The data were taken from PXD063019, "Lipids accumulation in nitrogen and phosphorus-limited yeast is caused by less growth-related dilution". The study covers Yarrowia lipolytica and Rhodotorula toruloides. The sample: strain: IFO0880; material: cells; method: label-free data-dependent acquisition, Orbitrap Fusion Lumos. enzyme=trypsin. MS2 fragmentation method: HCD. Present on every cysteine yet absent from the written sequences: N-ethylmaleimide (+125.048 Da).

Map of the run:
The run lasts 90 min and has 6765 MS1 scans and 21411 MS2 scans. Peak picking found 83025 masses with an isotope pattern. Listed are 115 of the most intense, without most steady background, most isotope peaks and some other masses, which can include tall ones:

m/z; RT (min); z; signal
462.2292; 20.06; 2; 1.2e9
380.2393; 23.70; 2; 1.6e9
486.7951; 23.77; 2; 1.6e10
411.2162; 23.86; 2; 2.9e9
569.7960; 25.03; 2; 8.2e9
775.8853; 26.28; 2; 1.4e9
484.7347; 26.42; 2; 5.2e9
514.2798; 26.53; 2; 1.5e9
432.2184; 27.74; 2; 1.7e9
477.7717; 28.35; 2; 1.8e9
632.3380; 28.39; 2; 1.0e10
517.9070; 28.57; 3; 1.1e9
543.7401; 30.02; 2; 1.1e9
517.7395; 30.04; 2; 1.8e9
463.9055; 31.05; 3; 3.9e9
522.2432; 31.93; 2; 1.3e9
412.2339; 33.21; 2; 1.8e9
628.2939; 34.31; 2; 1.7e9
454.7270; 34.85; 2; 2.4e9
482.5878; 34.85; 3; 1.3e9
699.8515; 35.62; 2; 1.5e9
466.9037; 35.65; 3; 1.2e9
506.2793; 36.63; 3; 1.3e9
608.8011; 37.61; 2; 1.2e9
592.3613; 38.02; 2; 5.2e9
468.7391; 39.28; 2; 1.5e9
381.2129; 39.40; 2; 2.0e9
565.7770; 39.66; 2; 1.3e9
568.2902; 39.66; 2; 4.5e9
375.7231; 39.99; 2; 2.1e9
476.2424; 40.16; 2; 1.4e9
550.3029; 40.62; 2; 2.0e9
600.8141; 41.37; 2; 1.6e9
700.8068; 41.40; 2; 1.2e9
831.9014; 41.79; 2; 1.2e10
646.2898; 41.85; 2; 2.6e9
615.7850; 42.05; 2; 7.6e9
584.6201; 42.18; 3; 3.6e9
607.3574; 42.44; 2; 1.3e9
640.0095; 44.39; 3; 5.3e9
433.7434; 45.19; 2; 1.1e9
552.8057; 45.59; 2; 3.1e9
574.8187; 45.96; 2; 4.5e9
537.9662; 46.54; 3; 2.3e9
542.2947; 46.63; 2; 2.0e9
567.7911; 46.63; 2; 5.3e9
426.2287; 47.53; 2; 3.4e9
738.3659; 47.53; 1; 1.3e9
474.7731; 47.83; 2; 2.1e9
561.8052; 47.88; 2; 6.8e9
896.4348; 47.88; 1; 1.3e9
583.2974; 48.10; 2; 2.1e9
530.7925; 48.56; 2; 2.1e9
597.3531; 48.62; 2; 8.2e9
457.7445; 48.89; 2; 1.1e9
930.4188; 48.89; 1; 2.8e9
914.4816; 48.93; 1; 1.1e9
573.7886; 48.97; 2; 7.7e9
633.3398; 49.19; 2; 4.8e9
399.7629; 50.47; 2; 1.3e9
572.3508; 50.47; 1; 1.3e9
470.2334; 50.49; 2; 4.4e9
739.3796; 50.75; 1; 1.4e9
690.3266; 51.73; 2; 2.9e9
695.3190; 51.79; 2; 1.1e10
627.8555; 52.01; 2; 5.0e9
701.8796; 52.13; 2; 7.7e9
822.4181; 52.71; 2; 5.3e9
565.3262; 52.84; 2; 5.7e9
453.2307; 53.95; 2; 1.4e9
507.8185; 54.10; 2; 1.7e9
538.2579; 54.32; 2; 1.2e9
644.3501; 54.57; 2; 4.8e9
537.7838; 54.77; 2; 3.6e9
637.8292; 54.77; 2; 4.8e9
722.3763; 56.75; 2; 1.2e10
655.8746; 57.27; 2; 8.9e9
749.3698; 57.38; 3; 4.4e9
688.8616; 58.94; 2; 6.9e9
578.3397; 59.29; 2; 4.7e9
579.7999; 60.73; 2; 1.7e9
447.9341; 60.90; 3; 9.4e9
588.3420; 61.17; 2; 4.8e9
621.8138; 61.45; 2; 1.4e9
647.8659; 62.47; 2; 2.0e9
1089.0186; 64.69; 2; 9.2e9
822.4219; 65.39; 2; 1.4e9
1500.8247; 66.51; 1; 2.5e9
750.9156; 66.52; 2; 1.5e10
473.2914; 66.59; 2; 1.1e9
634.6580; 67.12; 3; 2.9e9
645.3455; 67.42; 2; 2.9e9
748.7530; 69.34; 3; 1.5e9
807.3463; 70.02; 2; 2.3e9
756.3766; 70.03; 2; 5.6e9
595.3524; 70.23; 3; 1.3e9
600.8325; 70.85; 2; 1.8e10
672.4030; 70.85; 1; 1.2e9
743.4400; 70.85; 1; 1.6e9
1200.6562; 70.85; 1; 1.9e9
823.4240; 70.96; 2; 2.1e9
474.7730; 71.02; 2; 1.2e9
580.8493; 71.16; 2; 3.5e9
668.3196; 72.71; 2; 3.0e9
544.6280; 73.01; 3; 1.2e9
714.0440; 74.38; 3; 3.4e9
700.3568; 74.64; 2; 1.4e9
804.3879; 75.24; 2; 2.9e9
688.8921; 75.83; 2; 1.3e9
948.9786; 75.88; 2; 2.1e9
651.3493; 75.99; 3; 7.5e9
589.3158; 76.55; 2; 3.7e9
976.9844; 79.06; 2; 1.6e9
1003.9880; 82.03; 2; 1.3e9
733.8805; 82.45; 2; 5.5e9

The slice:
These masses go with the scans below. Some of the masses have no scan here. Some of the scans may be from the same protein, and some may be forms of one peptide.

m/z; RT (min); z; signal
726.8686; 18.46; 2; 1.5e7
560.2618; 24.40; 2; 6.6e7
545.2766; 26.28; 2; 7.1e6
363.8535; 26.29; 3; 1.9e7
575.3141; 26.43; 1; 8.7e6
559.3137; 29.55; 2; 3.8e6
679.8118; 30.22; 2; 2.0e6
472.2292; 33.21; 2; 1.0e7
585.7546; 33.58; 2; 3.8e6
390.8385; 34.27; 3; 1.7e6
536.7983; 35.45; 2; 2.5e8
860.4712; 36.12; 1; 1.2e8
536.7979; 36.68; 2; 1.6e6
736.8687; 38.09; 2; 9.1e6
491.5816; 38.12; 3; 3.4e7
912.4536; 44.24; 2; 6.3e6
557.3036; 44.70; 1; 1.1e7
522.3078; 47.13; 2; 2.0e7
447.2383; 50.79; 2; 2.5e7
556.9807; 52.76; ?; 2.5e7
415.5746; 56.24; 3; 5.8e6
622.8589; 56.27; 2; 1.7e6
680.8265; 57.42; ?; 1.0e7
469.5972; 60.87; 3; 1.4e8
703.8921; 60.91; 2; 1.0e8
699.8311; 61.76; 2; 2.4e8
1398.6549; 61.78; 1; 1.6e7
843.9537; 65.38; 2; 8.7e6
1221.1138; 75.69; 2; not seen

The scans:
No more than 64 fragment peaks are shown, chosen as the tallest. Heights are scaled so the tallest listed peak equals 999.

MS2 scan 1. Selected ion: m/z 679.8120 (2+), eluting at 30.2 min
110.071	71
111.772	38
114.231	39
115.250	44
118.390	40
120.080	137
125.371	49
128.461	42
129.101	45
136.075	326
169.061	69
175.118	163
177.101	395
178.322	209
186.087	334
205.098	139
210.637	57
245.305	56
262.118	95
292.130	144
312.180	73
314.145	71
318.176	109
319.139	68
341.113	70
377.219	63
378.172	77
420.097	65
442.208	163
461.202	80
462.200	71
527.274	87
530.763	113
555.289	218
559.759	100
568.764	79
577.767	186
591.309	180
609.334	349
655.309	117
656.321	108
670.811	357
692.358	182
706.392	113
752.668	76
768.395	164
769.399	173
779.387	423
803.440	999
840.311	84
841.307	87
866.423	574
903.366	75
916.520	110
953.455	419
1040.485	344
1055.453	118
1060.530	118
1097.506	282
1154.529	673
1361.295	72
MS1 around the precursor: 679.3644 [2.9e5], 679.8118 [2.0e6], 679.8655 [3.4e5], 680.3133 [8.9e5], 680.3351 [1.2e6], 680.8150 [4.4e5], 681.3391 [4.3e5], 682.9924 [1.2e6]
Peak annotations: 175.118 = y1, 591.309 = y5, 692.358 = y6, 779.387 = y7, 866.423 = y8, 953.455 = y9, 1040.485 = y10, 1097.506 = y11, 1154.529 = y12, 577.767 = y12(2+), 205.098 = b2, 262.118 = b3, 319.139 = b4, 568.764 = y12-H2O(2+), 177.101 = a2, 670.811 = p-H2O(2+), 120.080 = immonium F
Proposed sequence: GFGGSSSSTSDTLR, confident, 99%

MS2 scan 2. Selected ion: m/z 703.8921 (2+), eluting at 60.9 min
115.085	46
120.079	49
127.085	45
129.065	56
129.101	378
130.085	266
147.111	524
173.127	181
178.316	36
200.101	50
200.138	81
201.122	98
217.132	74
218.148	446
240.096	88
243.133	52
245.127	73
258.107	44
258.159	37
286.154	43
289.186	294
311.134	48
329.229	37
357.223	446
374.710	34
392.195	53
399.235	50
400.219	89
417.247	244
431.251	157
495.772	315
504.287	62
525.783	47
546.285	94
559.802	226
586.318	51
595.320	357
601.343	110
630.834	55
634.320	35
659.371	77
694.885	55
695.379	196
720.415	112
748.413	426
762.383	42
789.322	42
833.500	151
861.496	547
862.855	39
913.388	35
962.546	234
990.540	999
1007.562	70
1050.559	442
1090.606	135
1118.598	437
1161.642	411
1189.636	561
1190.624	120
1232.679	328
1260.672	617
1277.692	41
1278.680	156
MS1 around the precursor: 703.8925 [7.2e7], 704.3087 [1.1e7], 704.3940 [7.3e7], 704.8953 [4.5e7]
Peak annotations: 147.111 = y1, 218.148 = y2, 289.186 = y3, 417.247 = y4, 546.285 = y5, 659.371 = y6, 1050.559 = y9, 525.783 = y9(2+), 201.122 = b2, 357.223 = b3, 601.343 = b5, 748.413 = b6, 374.710 = b6(2+), 861.496 = b7, 431.251 = b7(2+), 990.540 = b8, 495.772 = b8(2+), 1118.598 = b9, 559.802 = b9(2+), 1189.636 = b10, 595.320 = b10(2+), 1260.672 = b11, 630.834 = b11(2+), 129.101 = y1-H2O, 130.085 = y1-NH3, 200.138 = y2-H2O, 399.235 = y4-H2O, 400.219 = y4-NH3, 586.318 = b10-H2O(2+), 173.127 = a2, 329.229 = a3, 720.415 = a6, 833.500 = a7, 962.546 = a8, 1090.606 = a9, 1161.642 = a10, 1232.679 = a11, 694.885 = p-H2O(2+), 695.379 = p-NH3(2+), 200.101 = internal QA, 217.132 = internal PF-CO, 240.096 = internal EQ-H2O, 243.133 = internal LE, 245.127 = internal PF, 258.107 = internal EQ, 392.195 = internal PFF, 634.320 = internal PFFLE, 762.383 = internal PFFLEQ, 120.079 = immonium F
Proposed sequence: SLRPFFLEQAAK, confident, 99%

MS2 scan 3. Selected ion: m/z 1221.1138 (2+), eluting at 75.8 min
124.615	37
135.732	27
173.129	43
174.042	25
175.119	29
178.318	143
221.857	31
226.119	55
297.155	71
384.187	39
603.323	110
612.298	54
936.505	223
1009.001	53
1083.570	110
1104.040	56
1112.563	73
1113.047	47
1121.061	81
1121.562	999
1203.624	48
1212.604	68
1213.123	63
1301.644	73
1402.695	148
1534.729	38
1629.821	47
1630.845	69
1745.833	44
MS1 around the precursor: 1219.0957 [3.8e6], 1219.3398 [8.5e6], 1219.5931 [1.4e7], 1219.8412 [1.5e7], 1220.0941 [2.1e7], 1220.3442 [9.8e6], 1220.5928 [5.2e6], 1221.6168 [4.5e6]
Peak annotations: 175.119 = y1, 603.323 = y6, 936.505 = y9, 1083.570 = y10, 1301.644 = y12, 1402.695 = y13, 1629.821 = y15, 1121.061 = y21(2+), 173.129 = a2, 1212.604 = p-NH3(2+), 297.155 = internal PQA, 384.187 = internal PQAS, 612.298 = internal PQASID
Proposed sequence: TVPQASIDQVTSMFPHVSQAAAR, fairly confident, 90%

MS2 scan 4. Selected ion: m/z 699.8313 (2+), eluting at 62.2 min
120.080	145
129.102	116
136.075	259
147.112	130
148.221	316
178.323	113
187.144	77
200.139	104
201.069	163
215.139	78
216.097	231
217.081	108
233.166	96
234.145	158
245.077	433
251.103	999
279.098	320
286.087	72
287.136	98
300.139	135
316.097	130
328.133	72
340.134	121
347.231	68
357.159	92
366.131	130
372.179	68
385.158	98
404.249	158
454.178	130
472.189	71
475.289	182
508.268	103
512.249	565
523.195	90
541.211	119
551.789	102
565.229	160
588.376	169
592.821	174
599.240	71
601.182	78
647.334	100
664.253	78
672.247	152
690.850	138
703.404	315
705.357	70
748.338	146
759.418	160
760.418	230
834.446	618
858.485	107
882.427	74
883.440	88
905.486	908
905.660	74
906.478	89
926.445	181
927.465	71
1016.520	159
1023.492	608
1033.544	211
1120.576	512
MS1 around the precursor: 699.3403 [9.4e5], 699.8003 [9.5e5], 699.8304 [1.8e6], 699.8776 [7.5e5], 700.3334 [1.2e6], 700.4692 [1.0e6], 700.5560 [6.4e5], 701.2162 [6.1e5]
Peak annotations: 147.112 = y1, 234.145 = y2, 347.231 = y3, 404.249 = y4, 475.289 = y5, 588.376 = y6, 703.404 = y7, 834.446 = y8, 905.486 = y9, 1033.544 = y10, 1120.576 = y11, 279.098 = b2, 366.131 = b3, 565.229 = b5, 129.102 = y1-H2O, 1016.520 = y10-NH3, 508.268 = y10-H2O(2+), 551.789 = y11-H2O(2+), 251.103 = a2, 216.097 = internal SQ, 287.136 = internal SQA, 136.075 = immonium Y
Proposed sequence: DYSQAMDIAGLSK, confident, 99%

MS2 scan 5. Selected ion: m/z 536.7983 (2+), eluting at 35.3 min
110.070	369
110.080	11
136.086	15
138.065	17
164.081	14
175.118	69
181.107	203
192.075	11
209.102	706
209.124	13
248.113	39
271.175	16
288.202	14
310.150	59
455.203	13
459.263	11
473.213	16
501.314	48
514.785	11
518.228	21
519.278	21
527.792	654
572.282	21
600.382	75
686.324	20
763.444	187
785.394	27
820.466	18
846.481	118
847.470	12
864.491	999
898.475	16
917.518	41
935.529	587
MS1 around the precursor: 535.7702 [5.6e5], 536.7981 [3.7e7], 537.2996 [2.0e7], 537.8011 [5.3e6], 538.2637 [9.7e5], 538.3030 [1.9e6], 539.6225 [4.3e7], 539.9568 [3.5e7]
Peak annotations: 175.118 = y1, 288.202 = y2, 501.314 = y4, 600.382 = y5, 763.444 = y6, 864.491 = y7, 935.529 = y8, 209.102 = b2, 310.150 = b3, 473.213 = b4, 572.282 = b5, 686.324 = b6, 785.394 = b7, 898.475 = b8, 271.175 = y2-NH3, 846.481 = y7-H2O, 847.470 = y7-NH3, 917.518 = y8-H2O, 459.263 = y8-H2O(2+), 455.203 = b4-H2O, 181.107 = a2, 527.792 = p-H2O(2+), 110.070 = immonium H
Proposed sequence: HATYVNVLR, confident, 99%

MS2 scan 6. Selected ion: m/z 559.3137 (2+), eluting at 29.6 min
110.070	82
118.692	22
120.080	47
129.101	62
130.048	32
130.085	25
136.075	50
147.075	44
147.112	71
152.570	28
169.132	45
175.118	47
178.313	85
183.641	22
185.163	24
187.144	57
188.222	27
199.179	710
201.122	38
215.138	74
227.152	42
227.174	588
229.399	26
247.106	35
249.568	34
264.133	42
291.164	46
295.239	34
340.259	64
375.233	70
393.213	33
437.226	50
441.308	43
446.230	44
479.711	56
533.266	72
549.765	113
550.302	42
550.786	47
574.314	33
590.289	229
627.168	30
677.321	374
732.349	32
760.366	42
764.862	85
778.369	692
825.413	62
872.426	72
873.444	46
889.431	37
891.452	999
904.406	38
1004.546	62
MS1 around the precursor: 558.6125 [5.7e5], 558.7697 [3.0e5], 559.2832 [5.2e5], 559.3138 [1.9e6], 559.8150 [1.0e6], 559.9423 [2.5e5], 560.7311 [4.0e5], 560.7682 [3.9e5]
Peak annotations: 147.112 = y1, 291.164 = y3, 533.266 = y7, 590.289 = y8, 677.321 = y9, 778.369 = y10, 891.452 = y11, 446.230 = y11(2+), 1004.546 = y12, 227.174 = b2, 340.259 = b3, 441.308 = b4, 129.101 = y1-H2O, 130.085 = y1-NH3, 760.366 = y10-H2O, 873.444 = y11-H2O, 437.226 = y11-H2O(2+), 199.179 = a2, 550.302 = p-H2O(2+), 187.144 = internal IT-CO, 215.138 = internal IT
Proposed sequence: IIITSGGGGASGK, confident, 99%

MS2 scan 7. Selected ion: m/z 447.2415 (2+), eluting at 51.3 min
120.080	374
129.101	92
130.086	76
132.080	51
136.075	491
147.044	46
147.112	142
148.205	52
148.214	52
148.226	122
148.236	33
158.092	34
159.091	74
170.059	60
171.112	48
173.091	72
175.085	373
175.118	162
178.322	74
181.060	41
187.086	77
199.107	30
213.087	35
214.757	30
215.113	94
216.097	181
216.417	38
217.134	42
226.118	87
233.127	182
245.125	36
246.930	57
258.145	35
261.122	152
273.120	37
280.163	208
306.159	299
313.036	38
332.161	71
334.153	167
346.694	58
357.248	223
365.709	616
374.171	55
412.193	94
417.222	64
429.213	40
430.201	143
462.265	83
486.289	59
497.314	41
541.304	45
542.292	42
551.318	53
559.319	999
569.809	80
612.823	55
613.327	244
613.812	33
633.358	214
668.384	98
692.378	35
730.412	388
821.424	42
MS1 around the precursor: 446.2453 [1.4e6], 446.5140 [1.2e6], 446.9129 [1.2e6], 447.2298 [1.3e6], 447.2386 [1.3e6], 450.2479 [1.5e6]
Peak annotations: 147.112 = y1, 357.248 = y3, 486.289 = y4, 633.358 = y5, 730.412 = y6, 365.709 = y6(2+), 261.122 = b2, 129.101 = y1-H2O, 130.086 = y1-NH3, 233.127 = a2, 374.171 = internal PFE, 120.080 = immonium F, 136.075 = immonium Y
Proposed sequence: YPFEPLK, fairly confident, 85%

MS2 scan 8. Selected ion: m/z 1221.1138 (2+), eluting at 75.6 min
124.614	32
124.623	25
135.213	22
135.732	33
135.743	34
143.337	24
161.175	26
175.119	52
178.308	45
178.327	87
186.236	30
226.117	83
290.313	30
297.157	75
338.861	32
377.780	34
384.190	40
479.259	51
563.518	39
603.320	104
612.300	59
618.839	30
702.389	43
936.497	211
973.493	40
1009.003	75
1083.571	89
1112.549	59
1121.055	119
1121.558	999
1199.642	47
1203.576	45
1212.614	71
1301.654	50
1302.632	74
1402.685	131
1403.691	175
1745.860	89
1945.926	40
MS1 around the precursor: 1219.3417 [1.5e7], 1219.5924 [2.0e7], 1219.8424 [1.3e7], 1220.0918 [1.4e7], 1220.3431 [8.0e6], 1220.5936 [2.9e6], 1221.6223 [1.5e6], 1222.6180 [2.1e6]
Same precursor as scan 3 and at about the same time. Recurring here: that scan's y1, y6, y9, y10, y12, y13 and y21(2+).
Peak annotations: 175.119 = y1, 603.320 = y6, 702.389 = y7, 936.497 = y9, 1083.571 = y10, 1301.654 = y12, 1402.685 = y13, 1121.055 = y21(2+), 1112.549 = y21-NH3(2+), 479.259 = b5-H2O, 1212.614 = p-NH3(2+), 297.157 = internal PQA, 384.190 = internal PQAS, 612.300 = internal PQASID, 1403.691 = y13 iso1
Proposed sequence: TVPQASIDQVTSMFPHVSQAAAR, fairly confident, 90%

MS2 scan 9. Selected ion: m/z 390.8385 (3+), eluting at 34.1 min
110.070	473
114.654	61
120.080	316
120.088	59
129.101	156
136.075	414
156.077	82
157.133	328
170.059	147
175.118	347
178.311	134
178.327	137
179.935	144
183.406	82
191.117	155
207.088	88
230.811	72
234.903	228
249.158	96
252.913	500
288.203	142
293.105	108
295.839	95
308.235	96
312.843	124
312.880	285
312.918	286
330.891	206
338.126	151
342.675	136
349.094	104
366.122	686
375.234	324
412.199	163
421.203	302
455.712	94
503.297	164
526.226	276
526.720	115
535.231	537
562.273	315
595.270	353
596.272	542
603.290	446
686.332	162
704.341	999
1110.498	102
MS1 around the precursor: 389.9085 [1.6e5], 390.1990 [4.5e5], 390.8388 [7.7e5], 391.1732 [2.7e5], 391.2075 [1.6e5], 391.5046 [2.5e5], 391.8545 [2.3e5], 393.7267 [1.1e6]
Peak annotations: 175.118 = y1, 288.203 = y2, 375.234 = y3, 603.290 = y4, 704.341 = y5, 421.203 = y6(2+), 535.231 = y7(2+), 686.332 = y5-H2O, 412.199 = y6-H2O(2+), 526.226 = y7-H2O(2+), 526.720 = y7-NH3(2+), 110.070 = immonium H
Proposed sequence: TCHTCSIR, confident, 99%

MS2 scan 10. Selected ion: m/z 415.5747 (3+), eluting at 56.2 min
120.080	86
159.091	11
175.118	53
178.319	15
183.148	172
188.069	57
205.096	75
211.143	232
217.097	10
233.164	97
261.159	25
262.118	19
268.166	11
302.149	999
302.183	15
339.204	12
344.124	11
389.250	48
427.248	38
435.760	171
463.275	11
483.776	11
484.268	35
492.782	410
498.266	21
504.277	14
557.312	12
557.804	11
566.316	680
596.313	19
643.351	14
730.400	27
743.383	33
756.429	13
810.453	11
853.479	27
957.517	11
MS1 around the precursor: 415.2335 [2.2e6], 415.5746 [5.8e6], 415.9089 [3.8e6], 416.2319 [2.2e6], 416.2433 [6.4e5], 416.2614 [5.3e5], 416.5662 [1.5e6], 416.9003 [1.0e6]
Peak annotations: 175.118 = y1, 389.250 = y3, 504.277 = y4, 435.760 = y7(2+), 492.782 = y8(2+), 566.316 = y9(2+), 261.159 = b2, 957.517 = b8, 643.351 = y5-NH3, 756.429 = y6-NH3, 427.248 = y7-NH3(2+), 483.776 = y8-H2O(2+), 484.268 = y8-NH3(2+), 557.312 = y9-H2O(2+), 557.804 = y9-NH3(2+), 233.164 = a2, 183.148 = internal PI-CO, 211.143 = internal PI, 262.118 = internal FN, 120.080 = immonium F
Proposed sequence: IFNPIRDTLR, confident, 99%

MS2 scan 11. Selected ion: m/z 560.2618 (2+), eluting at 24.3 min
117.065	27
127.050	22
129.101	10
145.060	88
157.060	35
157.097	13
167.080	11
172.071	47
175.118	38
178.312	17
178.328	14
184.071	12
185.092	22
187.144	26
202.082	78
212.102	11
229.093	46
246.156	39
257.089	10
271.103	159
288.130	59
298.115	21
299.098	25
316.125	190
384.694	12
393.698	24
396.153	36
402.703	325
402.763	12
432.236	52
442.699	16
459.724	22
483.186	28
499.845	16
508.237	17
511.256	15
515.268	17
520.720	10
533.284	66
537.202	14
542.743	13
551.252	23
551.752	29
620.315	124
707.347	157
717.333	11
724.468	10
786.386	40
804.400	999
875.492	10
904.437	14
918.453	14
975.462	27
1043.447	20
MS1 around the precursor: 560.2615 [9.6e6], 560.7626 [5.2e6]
Peak annotations: 175.118 = y1, 246.156 = y2, 432.236 = y3, 533.284 = y4, 620.315 = y5, 707.347 = y6, 804.400 = y7, 402.703 = y7(2+), 918.453 = y8, 459.724 = y8(2+), 975.462 = y9, 145.060 = b2, 202.082 = b3, 316.125 = b4, 515.268 = y4-H2O, 786.386 = y7-H2O, 393.698 = y7-H2O(2+), 508.237 = y10-NH3(2+), 127.050 = b2-H2O, 184.071 = b3-H2O, 298.115 = b4-H2O, 299.098 = b4-NH3, 396.153 = b5-NH3, 483.186 = b6-NH3, 117.065 = a2, 288.130 = a4, 551.252 = p-H2O(2+), 551.752 = p-NH3(2+), 157.097 = internal PS-CO, 167.080 = internal PS-H2O, 172.071 = internal GN, 185.092 = internal PS, 212.102 = internal NP, 229.093 = internal GGN
Proposed sequence: SGGNPSSTWAR, confident, 99%

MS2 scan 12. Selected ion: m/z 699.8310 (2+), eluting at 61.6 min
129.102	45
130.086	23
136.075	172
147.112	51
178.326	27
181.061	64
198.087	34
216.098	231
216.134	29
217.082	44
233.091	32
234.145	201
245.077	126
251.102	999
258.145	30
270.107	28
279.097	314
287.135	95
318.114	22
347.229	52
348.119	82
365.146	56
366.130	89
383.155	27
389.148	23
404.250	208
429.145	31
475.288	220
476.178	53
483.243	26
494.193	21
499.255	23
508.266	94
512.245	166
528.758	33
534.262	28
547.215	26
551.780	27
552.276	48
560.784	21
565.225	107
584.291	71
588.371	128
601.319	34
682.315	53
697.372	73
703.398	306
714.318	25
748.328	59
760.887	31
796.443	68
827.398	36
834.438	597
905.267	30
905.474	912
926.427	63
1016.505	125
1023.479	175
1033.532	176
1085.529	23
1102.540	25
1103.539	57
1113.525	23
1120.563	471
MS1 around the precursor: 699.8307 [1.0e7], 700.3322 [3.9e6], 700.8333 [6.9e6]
The same precursor as scan 4. The peaks in common include scan 4's y4, y5, y6, y7, y8, y9, y10 and y11.
Peak annotations: 147.112 = y1, 234.145 = y2, 347.229 = y3, 404.250 = y4, 475.288 = y5, 588.371 = y6, 703.398 = y7, 834.438 = y8, 905.474 = y9, 1033.532 = y10, 1120.563 = y11, 560.784 = y11(2+), 279.097 = b2, 366.130 = b3, 494.193 = b4, 565.225 = b5, 129.102 = y1-H2O, 130.086 = y1-NH3, 216.134 = y2-H2O, 1016.505 = y10-NH3, 508.266 = y10-H2O(2+), 1103.539 = y11-NH3, 551.780 = y11-H2O(2+), 552.276 = y11-NH3(2+), 348.119 = b3-H2O, 476.178 = b4-H2O, 547.215 = b5-H2O, 251.102 = a2, 198.087 = internal SQ-H2O, 216.098 = internal SQ, 258.145 = internal GLS, 287.135 = internal SQA, 318.114 = internal AMD, 136.075 = immonium Y
Proposed sequence: DYSQAMDIAGLSK, confident, 99%

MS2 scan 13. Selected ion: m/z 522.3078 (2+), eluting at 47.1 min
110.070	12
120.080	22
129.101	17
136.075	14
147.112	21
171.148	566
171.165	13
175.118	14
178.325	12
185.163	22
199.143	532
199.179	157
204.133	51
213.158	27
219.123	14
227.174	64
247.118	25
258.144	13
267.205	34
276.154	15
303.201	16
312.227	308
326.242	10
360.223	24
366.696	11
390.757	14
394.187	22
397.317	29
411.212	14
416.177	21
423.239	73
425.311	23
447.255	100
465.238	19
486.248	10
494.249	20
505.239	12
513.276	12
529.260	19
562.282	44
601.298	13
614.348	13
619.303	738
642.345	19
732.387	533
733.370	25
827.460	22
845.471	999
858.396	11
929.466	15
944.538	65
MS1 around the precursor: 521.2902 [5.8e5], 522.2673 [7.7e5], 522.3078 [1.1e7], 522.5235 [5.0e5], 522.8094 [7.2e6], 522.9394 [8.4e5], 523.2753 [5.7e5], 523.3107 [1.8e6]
Peak annotations: 147.112 = y1, 204.133 = y2, 303.201 = y3, 360.223 = y4, 447.255 = y5, 562.282 = y6, 619.303 = y7, 732.387 = y8, 366.696 = y8(2+), 845.471 = y9, 423.239 = y9(2+), 944.538 = y10, 199.143 = b2, 312.227 = b3, 425.311 = b4, 129.101 = y1-H2O, 601.298 = y7-H2O, 827.460 = y9-H2O, 171.148 = a2, 397.317 = a4, 185.163 = internal VL-CO, 199.179 = internal LI-CO, 213.158 = internal VL, 227.174 = internal LI, 326.242 = internal VLI
Proposed sequence: VVLIGDSGVGK, leaning, 80%; VVILGDSGVGK, doubtful, 20%

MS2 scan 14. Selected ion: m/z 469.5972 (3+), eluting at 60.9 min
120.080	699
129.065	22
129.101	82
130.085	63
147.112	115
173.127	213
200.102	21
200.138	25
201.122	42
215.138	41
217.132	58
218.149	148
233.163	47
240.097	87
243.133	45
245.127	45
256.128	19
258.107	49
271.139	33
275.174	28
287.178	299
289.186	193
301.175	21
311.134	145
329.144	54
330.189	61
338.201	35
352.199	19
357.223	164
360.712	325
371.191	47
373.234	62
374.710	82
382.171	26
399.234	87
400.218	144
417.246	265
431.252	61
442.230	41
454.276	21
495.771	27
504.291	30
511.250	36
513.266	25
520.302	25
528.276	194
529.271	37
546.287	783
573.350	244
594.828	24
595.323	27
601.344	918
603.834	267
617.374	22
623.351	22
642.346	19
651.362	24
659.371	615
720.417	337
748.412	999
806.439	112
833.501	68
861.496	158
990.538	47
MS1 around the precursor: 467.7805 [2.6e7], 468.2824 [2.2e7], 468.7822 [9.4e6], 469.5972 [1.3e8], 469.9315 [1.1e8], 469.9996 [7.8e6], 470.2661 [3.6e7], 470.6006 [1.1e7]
The same neutral mass as scan 2, at another charge and at about the same time. Recurring here: scan 2's b8(2+), b10(2+), y1, y2, y3, y4, y5 and y6.
Peak annotations: 147.112 = y1, 218.149 = y2, 289.186 = y3, 417.246 = y4, 546.287 = y5, 659.371 = y6, 330.189 = y6(2+), 806.439 = y7, 603.834 = y10(2+), 201.122 = b2, 357.223 = b3, 454.276 = b4, 601.344 = b5, 301.175 = b5(2+), 748.412 = b6, 374.710 = b6(2+), 861.496 = b7, 431.252 = b7(2+), 990.538 = b8, 495.771 = b8(2+), 595.323 = b10(2+), 129.101 = y1-H2O, 130.085 = y1-NH3, 200.138 = y2-H2O, 399.234 = y4-H2O, 400.218 = y4-NH3, 528.276 = y5-H2O, 642.346 = y6-NH3, 594.828 = y10-H2O(2+), 173.127 = a2, 573.350 = a5, 720.417 = a6, 833.501 = a7, 200.102 = internal QA, 215.138 = internal LE-CO, 217.132 = internal PF-CO, 240.097 = internal EQ-H2O, 243.133 = internal LE, 245.127 = internal PF, 258.107 = internal EQ, 271.139 = internal QAA, 311.134 = internal EQA-H2O, 329.144 = internal EQA, 371.191 = internal LEQ, 442.230 = internal LEQA, 120.080 = immonium F
Proposed sequence: SLRPFFLEQAAK, confident, 99%

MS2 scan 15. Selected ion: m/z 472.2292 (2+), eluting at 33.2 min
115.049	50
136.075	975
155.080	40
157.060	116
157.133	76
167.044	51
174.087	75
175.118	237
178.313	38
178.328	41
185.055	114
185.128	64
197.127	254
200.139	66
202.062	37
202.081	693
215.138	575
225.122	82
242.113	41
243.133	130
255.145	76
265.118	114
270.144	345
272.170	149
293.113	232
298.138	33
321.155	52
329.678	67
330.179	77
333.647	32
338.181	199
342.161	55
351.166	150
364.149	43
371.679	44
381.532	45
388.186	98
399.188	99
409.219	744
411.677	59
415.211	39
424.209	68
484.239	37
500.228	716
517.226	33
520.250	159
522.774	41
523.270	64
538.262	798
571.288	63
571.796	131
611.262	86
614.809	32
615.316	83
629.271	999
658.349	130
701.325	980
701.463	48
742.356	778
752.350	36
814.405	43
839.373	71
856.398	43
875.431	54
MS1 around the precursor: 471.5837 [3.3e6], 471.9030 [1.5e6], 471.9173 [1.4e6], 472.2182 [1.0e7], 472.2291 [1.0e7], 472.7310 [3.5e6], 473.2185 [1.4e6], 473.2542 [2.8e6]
Peak annotations: 175.118 = y1, 338.181 = y2, 409.219 = y3, 538.262 = y4, 701.325 = y5, 351.166 = y5(2+), 814.405 = y6, 243.133 = b2, 321.155 = y2-NH3, 520.250 = y4-H2O, 342.161 = y5-H2O(2+), 225.122 = b2-H2O, 388.186 = b3-H2O, 517.226 = b4-H2O, 215.138 = a2, 265.118 = internal YE-CO, 293.113 = internal YE, 364.149 = internal YEA, 136.075 = immonium Y
Proposed sequence: ELYEAYR, confident, 98%

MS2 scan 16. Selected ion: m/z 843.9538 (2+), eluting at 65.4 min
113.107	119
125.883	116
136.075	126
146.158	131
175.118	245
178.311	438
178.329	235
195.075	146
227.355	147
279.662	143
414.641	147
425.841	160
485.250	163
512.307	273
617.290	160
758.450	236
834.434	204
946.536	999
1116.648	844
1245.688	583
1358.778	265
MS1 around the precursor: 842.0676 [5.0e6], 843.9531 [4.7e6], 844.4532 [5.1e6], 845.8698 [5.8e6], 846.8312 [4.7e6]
Peak annotations: 175.118 = y1, 758.450 = y7, 946.536 = y9, 1116.648 = y11, 1245.688 = y12, 1358.778 = y13
Proposed sequence: GEAALEGLTSAQLATVR, fairly confident, 90%

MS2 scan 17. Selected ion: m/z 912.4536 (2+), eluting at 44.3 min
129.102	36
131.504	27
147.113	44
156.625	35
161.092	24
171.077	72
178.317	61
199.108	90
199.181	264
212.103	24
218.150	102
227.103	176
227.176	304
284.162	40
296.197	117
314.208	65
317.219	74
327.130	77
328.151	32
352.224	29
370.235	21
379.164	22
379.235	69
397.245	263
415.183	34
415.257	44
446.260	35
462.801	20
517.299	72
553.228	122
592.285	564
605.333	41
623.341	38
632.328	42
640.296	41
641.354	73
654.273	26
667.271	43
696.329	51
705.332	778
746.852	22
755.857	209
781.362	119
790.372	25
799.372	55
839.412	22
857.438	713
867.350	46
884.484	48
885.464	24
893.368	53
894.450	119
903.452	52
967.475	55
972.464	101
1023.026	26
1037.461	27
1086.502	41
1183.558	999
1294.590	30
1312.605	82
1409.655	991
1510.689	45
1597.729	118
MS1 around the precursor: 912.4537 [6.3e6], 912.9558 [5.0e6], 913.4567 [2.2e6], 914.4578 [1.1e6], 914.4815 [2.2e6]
Peak annotations: 147.113 = y1, 218.150 = y2, 317.219 = y3, 446.260 = y4, 517.299 = y5, 632.328 = y6, 857.438 = y8, 972.464 = y9, 1086.502 = y10, 1183.558 = y11, 592.285 = y11(2+), 1312.605 = y12, 1409.655 = y13, 705.332 = y13(2+), 755.857 = y14(2+), 1597.729 = y15, 799.372 = y15(2+), 227.176 = b2, 314.208 = b3, 415.257 = b4, 641.354 = b6, 967.475 = b9, 129.102 = y1-H2O, 1294.590 = y12-H2O, 696.329 = y13-H2O(2+), 746.852 = y14-H2O(2+), 790.372 = y15-H2O(2+), 296.197 = b3-H2O, 397.245 = b4-H2O, 623.341 = b6-H2O, 199.181 = a2, 903.452 = p-H2O(2+), 199.108 = internal TP, 212.103 = internal PN, 227.103 = internal PE, 327.130 = internal PND, 328.151 = internal TPE, 415.183 = internal STPE, 553.228 = internal PEPND, 640.296 = internal PQDAEV, 667.271 = internal PNDPQD
Proposed sequence: LLSTPEPNDPQDAEVAK, confident, 99%

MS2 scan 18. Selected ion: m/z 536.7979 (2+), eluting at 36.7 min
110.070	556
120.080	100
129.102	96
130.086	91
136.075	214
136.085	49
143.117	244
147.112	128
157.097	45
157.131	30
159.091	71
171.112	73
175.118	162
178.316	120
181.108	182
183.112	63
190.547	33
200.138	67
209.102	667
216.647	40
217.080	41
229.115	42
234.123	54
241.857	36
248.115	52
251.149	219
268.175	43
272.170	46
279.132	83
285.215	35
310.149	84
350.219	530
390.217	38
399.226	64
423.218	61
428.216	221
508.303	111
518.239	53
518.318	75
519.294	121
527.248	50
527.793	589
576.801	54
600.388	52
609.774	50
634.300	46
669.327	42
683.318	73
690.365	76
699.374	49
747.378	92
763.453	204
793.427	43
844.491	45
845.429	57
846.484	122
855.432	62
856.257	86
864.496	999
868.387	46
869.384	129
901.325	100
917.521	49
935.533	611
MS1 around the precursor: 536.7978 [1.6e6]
The same precursor as scan 5. Recurring here: scan 5's b2, b3, y1, y5, y6, y7 and y8.
Peak annotations: 175.118 = y1, 600.388 = y5, 763.453 = y6, 864.496 = y7, 935.533 = y8, 209.102 = b2, 310.149 = b3, 846.484 = y7-H2O, 917.521 = y8-H2O, 181.108 = a2, 527.793 = p-H2O(2+), 110.070 = immonium H, 136.075 = immonium Y
Proposed sequence: HATYVNVLR, fairly confident, 95%

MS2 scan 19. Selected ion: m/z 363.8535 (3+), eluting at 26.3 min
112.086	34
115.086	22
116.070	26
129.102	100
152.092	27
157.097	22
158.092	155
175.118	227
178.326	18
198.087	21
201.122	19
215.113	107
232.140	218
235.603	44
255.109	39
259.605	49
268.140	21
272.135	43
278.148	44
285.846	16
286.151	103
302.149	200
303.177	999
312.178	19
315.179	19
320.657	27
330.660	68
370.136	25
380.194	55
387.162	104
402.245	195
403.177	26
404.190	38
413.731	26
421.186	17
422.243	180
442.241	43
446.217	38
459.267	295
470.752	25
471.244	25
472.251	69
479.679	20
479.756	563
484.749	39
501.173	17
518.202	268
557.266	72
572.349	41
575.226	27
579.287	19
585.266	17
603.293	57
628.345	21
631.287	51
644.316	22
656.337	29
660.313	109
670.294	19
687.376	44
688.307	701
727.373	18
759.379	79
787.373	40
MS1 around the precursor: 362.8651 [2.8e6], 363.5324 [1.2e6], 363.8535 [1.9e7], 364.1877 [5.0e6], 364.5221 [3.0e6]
Peak annotations: 175.118 = y1, 232.140 = y2, 303.177 = y3, 152.092 = y3(2+), 402.245 = y4, 459.267 = y5, 572.349 = y6, 687.376 = y7, 422.243 = y8(2+), 479.756 = y9(2+), 403.177 = b3, 518.202 = b4, 259.605 = b4(2+), 631.287 = b5, 688.307 = b6, 787.373 = b7, 158.092 = y1-NH3, 215.113 = y2-NH3, 286.151 = y3-NH3, 442.241 = y5-NH3, 413.731 = y8-NH3(2+), 470.752 = y9-H2O(2+), 471.244 = y9-NH3(2+), 501.173 = b4-NH3, 670.294 = b6-H2O, 603.293 = a5, 660.313 = a6, 759.379 = a7, 129.102 = internal GV-CO, 157.097 = internal GV, 272.135 = internal DR, 387.162 = internal DRD, 112.086 = immonium R-NH3
Proposed sequence: MDRDLGVAGR, confident, 99%

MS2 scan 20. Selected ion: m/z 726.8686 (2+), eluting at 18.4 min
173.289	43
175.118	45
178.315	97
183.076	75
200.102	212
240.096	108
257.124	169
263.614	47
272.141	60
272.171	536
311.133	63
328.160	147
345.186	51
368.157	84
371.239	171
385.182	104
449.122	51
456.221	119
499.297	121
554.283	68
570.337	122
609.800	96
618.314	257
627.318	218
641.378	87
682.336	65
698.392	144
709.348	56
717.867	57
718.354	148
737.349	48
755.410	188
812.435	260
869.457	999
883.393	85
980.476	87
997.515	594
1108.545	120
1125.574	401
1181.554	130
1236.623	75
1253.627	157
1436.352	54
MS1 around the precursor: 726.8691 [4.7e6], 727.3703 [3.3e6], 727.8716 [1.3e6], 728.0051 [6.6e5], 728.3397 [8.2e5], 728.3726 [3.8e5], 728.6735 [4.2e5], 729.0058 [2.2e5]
Peak annotations: 175.118 = y1, 272.171 = y2, 371.239 = y3, 499.297 = y4, 570.337 = y5, 641.378 = y6, 698.392 = y7, 755.410 = y8, 812.435 = y9, 869.457 = y10, 997.515 = y11, 1125.574 = y12, 1253.627 = y13, 627.318 = y13(2+), 200.102 = b2, 328.160 = b3, 456.221 = b4, 883.393 = b10, 1181.554 = b13, 980.476 = y11-NH3, 1108.545 = y12-NH3, 183.076 = b2-NH3, 311.133 = b3-NH3, 717.867 = p-H2O(2+), 718.354 = p-NH3(2+), 257.124 = internal QQ, 385.182 = internal QQQ
Proposed sequence: AQQQQGGGGAAQVPR, confident, 99%

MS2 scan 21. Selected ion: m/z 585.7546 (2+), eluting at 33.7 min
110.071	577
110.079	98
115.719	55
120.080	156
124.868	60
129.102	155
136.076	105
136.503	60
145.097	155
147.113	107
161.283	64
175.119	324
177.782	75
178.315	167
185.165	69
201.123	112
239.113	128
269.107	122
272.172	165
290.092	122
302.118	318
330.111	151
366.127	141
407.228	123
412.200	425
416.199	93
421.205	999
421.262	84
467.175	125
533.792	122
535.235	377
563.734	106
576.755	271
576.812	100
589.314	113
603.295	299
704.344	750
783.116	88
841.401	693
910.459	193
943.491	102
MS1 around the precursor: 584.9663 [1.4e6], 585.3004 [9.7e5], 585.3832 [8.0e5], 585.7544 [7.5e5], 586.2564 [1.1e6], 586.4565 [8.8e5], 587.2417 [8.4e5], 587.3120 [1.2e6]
Same neutral mass as scan 9, at another charge and at about the same time. Shared peaks include that scan's y1, y4, y5, y6(2+) and y7(2+).
Peak annotations: 175.119 = y1, 603.295 = y4, 704.344 = y5, 841.401 = y6, 421.205 = y6(2+), 535.235 = y7(2+), 330.111 = b2, 467.175 = b3, 412.200 = y6-H2O(2+), 302.118 = a2, 576.755 = p-H2O(2+), 201.123 = internal SI, 239.113 = internal HT, 366.127 = internal CH, 110.071 = immonium H
Proposed sequence: TCHTCSIR, fairly confident, 85%

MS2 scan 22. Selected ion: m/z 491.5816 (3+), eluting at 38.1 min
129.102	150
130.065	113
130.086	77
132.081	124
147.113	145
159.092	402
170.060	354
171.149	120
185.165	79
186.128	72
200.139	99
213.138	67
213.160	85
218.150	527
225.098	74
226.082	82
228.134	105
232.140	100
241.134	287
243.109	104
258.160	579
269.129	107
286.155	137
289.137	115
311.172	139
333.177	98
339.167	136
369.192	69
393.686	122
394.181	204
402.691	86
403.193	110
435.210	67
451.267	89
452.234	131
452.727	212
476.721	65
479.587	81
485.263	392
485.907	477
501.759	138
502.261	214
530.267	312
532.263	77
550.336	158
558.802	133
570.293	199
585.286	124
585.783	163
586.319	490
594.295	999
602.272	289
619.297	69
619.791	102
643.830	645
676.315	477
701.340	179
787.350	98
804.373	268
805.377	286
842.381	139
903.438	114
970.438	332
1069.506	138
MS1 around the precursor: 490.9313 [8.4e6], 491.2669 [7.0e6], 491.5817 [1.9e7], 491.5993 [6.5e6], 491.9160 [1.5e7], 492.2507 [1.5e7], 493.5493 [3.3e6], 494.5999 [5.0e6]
Peak annotations: 147.113 = y1, 218.150 = y2, 333.177 = y3, 586.319 = y6, 701.340 = y7, 530.267 = y10(2+), 594.295 = y11(2+), 643.830 = y12(2+), 286.155 = b2, 129.102 = y1-H2O, 130.086 = y1-NH3, 200.139 = y2-H2O, 585.286 = y11-H2O(2+), 585.783 = y11-NH3(2+), 435.210 = b7-H2O(2+), 619.297 = b11-H2O(2+), 619.791 = b11-NH3(2+), 258.160 = a2, 485.907 = p-NH3(3+), 228.134 = internal VQ, 159.092 = immonium W
Proposed sequence: WVQAMRDPGVDAK, confident, 99%
Another precursor seems to contribute: QNIIVVQGSYHGR/3 at m/z 490.93, with 232.140 = y2, 243.109 = b2, 532.263 = y4, 676.315 = y6, 804.373 = y7, 903.438 = y8

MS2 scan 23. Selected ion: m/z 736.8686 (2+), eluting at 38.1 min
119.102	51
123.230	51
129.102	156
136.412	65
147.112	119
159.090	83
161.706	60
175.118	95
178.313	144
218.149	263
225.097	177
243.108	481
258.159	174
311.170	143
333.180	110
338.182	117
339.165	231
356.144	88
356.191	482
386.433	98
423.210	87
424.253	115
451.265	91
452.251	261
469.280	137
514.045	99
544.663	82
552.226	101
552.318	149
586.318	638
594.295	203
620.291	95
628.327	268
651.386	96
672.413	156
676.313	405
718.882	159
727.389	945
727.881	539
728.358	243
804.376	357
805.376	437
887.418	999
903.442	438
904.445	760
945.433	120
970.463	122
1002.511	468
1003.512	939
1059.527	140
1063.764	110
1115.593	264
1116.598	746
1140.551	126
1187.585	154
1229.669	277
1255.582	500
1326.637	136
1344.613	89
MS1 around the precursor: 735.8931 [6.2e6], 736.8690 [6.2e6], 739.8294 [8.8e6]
The same neutral mass as scan 22, in a different charge state and at about the same time. Recurring here: that scan's y1, y2, y3, y6 and y11(2+).
Peak annotations: 147.112 = y1, 218.149 = y2, 333.180 = y3, 586.318 = y6, 1059.527 = y10, 1187.585 = y11, 594.295 = y11(2+), 887.418 = b7, 1140.551 = b10, 1255.582 = b11, 1326.637 = b12, 129.102 = y1-H2O, 970.463 = y9-H2O, 258.159 = a2, 728.358 = p-NH3(2+), 159.090 = immonium W
Proposed sequence: WVQAMRDPGVDAK, confident, 99%
Another precursor seems to contribute: QNIIVVQGSYHGR/2 at m/z 735.89, with 175.118 = y1, 243.108 = b2, 356.191 = b3, 469.280 = b4, 676.313 = y6, 804.376 = y7, 903.442 = y8, 1002.511 = y9, 1115.593 = y10

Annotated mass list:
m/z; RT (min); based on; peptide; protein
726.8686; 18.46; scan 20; AQQQQGGGGAAQVPR; RING-type E3 ubiquitin transferase (A0A0K3CC63)
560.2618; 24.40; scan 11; SGGNPSSTWAR; RING-type E3 ubiquitin transferase (A0A0K3CC63)
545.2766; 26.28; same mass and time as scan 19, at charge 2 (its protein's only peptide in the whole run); MDRDLGVAGR; aspartyl aminopeptidase (A0A0K3CL40) (rests on one peptide)
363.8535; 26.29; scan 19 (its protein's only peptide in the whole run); MDRDLGVAGR; aspartyl aminopeptidase (A0A0K3CL40) (rests on one peptide)
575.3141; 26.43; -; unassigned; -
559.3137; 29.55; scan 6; IIITSGGGGASGK; Uncharacterized protein (A0A2T0AD53)
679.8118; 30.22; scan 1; GFGGSSSSTSDTLR; BY PROTMAP: gi|472585001|gb|EMS22576.1| Heterokaryon incompatibility Het-C family protein [Rhodosporidium toruloides NP11] gi|647400862|emb|CDR46688.1| RHTO0S13e00210g1_1 [Rhodosporidium toruloides] (A0A0K3CAQ1)
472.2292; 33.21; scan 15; ELYEAYR; BY PROTMAP: gi|472585001|gb|EMS22576.1| Heterokaryon incompatibility Het-C family protein [Rhodosporidium toruloides NP11] gi|647400862|emb|CDR46688.1| RHTO0S13e00210g1_1 [Rhodosporidium toruloides] (A0A0K3CAQ1)
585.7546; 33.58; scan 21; TCHTCSIR; RING-type E3 ubiquitin transferase (A0A0K3CC63)
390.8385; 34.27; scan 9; TCHTCSIR; RING-type E3 ubiquitin transferase (A0A0K3CC63)
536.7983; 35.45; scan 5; HATYVNVLR; BY PROTMAP: gi|472584294|gb|EMS21888.1| Ras-related protein Rap-11A [Rhodosporidium toruloides NP11] (A0A061AGL0)
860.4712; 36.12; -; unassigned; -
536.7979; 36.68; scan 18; HATYVNVLR; BY PROTMAP: gi|472584294|gb|EMS21888.1| Ras-related protein Rap-11A [Rhodosporidium toruloides NP11] (A0A061AGL0)
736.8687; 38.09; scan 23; WVQAMRDPGVDAK; Acyltransferase ChoActase/COT/CPT (A0A0K3CIB6)
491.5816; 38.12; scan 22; WVQAMRDPGVDAK; Acyltransferase ChoActase/COT/CPT (A0A0K3CIB6)
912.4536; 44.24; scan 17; LLSTPEPNDPQDAEVAK; Ubiquitin-conjugating enzyme/RWD-like protein (A0A2T0A1A1)
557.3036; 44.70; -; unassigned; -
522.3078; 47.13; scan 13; VVLIGDSGVGK (I or L uncertain); BY PROTMAP: gi|472584294|gb|EMS21888.1| Ras-related protein Rap-11A [Rhodosporidium toruloides NP11] (A0A061AGL0)
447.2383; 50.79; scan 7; YPFEPLK; Ubiquitin-conjugating enzyme/RWD-like protein (A0A2T0A1A1)
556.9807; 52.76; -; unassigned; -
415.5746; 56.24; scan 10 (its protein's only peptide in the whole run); IFNPIRDTLR; phosphoinositide 5-phosphatase (A0A2T0A6Y6) (rests on one peptide)
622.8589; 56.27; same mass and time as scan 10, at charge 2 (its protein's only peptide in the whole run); IFNPIRDTLR; phosphoinositide 5-phosphatase (A0A2T0A6Y6) (rests on one peptide)
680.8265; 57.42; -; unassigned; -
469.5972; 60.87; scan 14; SLRPFFLEQAAK; Acyltransferase ChoActase/COT/CPT (A0A0K3CIB6)
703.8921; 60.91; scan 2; SLRPFFLEQAAK; Acyltransferase ChoActase/COT/CPT (A0A0K3CIB6)
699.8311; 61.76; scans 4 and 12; DYSQAMDIAGLSK; BY PROTMAP: gi|472585001|gb|EMS22576.1| Heterokaryon incompatibility Het-C family protein [Rhodosporidium toruloides NP11] gi|647400862|emb|CDR46688.1| RHTO0S13e00210g1_1 [Rhodosporidium toruloides] (A0A0K3CAQ1)
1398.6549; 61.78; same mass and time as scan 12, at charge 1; DYSQAMDIAGLSK; BY PROTMAP: gi|472585001|gb|EMS22576.1| Heterokaryon incompatibility Het-C family protein [Rhodosporidium toruloides NP11] gi|647400862|emb|CDR46688.1| RHTO0S13e00210g1_1 [Rhodosporidium toruloides] (A0A0K3CAQ1)
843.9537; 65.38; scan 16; GEAALEGLTSAQLATVR; Uncharacterized protein (A0A2T0AD53)
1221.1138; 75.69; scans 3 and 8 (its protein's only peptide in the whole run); TVPQASIDQVTSMFPHVSQAAAR; CUE domain-containing protein (A0A2T0A0F7) (rests on one peptide)

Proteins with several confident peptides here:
- Scans 1, 4, 12 and 15: 3 peptides of BY PROTMAP: gi|472585001|gb|EMS22576.1| Heterokaryon incompatibility Het-C family protein [Rhodosporidium toruloides NP11] gi|647400862|emb|CDR46688.1| RHTO0S13e00210g1_1 [Rhodosporidium toruloides] (FGENESH: predicted gene_3.270, A0A0K3CAQ1). These scans cover residues 86-98, 218-224 and 321-334 of its 796 residues.
- Scans 2, 14, 22 and 23: 2 peptides of Acyltransferase ChoActase/COT/CPT (FGENESH: predicted gene_8.83, A0A0K3CIB6). These scans cover residues 85-96 and 549-561 of its 704 residues.
- Scans 5, 13 and 18: 2 peptides of BY PROTMAP: gi|472584294|gb|EMS21888.1| Ras-related protein Rap-11A [Rhodosporidium toruloides NP11] (FGENESH: predicted gene_8.299, A0A061AGL0). These scans cover residues 12-22 and 94-102 of its 213 residues.
- Scans 6 and 16: 2 peptides of Uncharacterized protein (AAT19DRAFT_12952, A0A2T0AD53). These scans cover residues 96-112 and 612-624 of its 1140 residues.
- Scans 7 and 17: 2 peptides of Ubiquitin-conjugating enzyme/RWD-like protein (AAT19DRAFT_9901, A0A2T0A1A1). These scans cover residues 63-69 and 133-149 of its 253 residues.
- Scans 9, 11, 20 and 21: 3 peptides of RING-type E3 ubiquitin transferase (FGENESH: predicted gene_4.125, A0A0K3CC63). These scans cover residues 70-84, 138-145 and 618-628 of its 823 residues.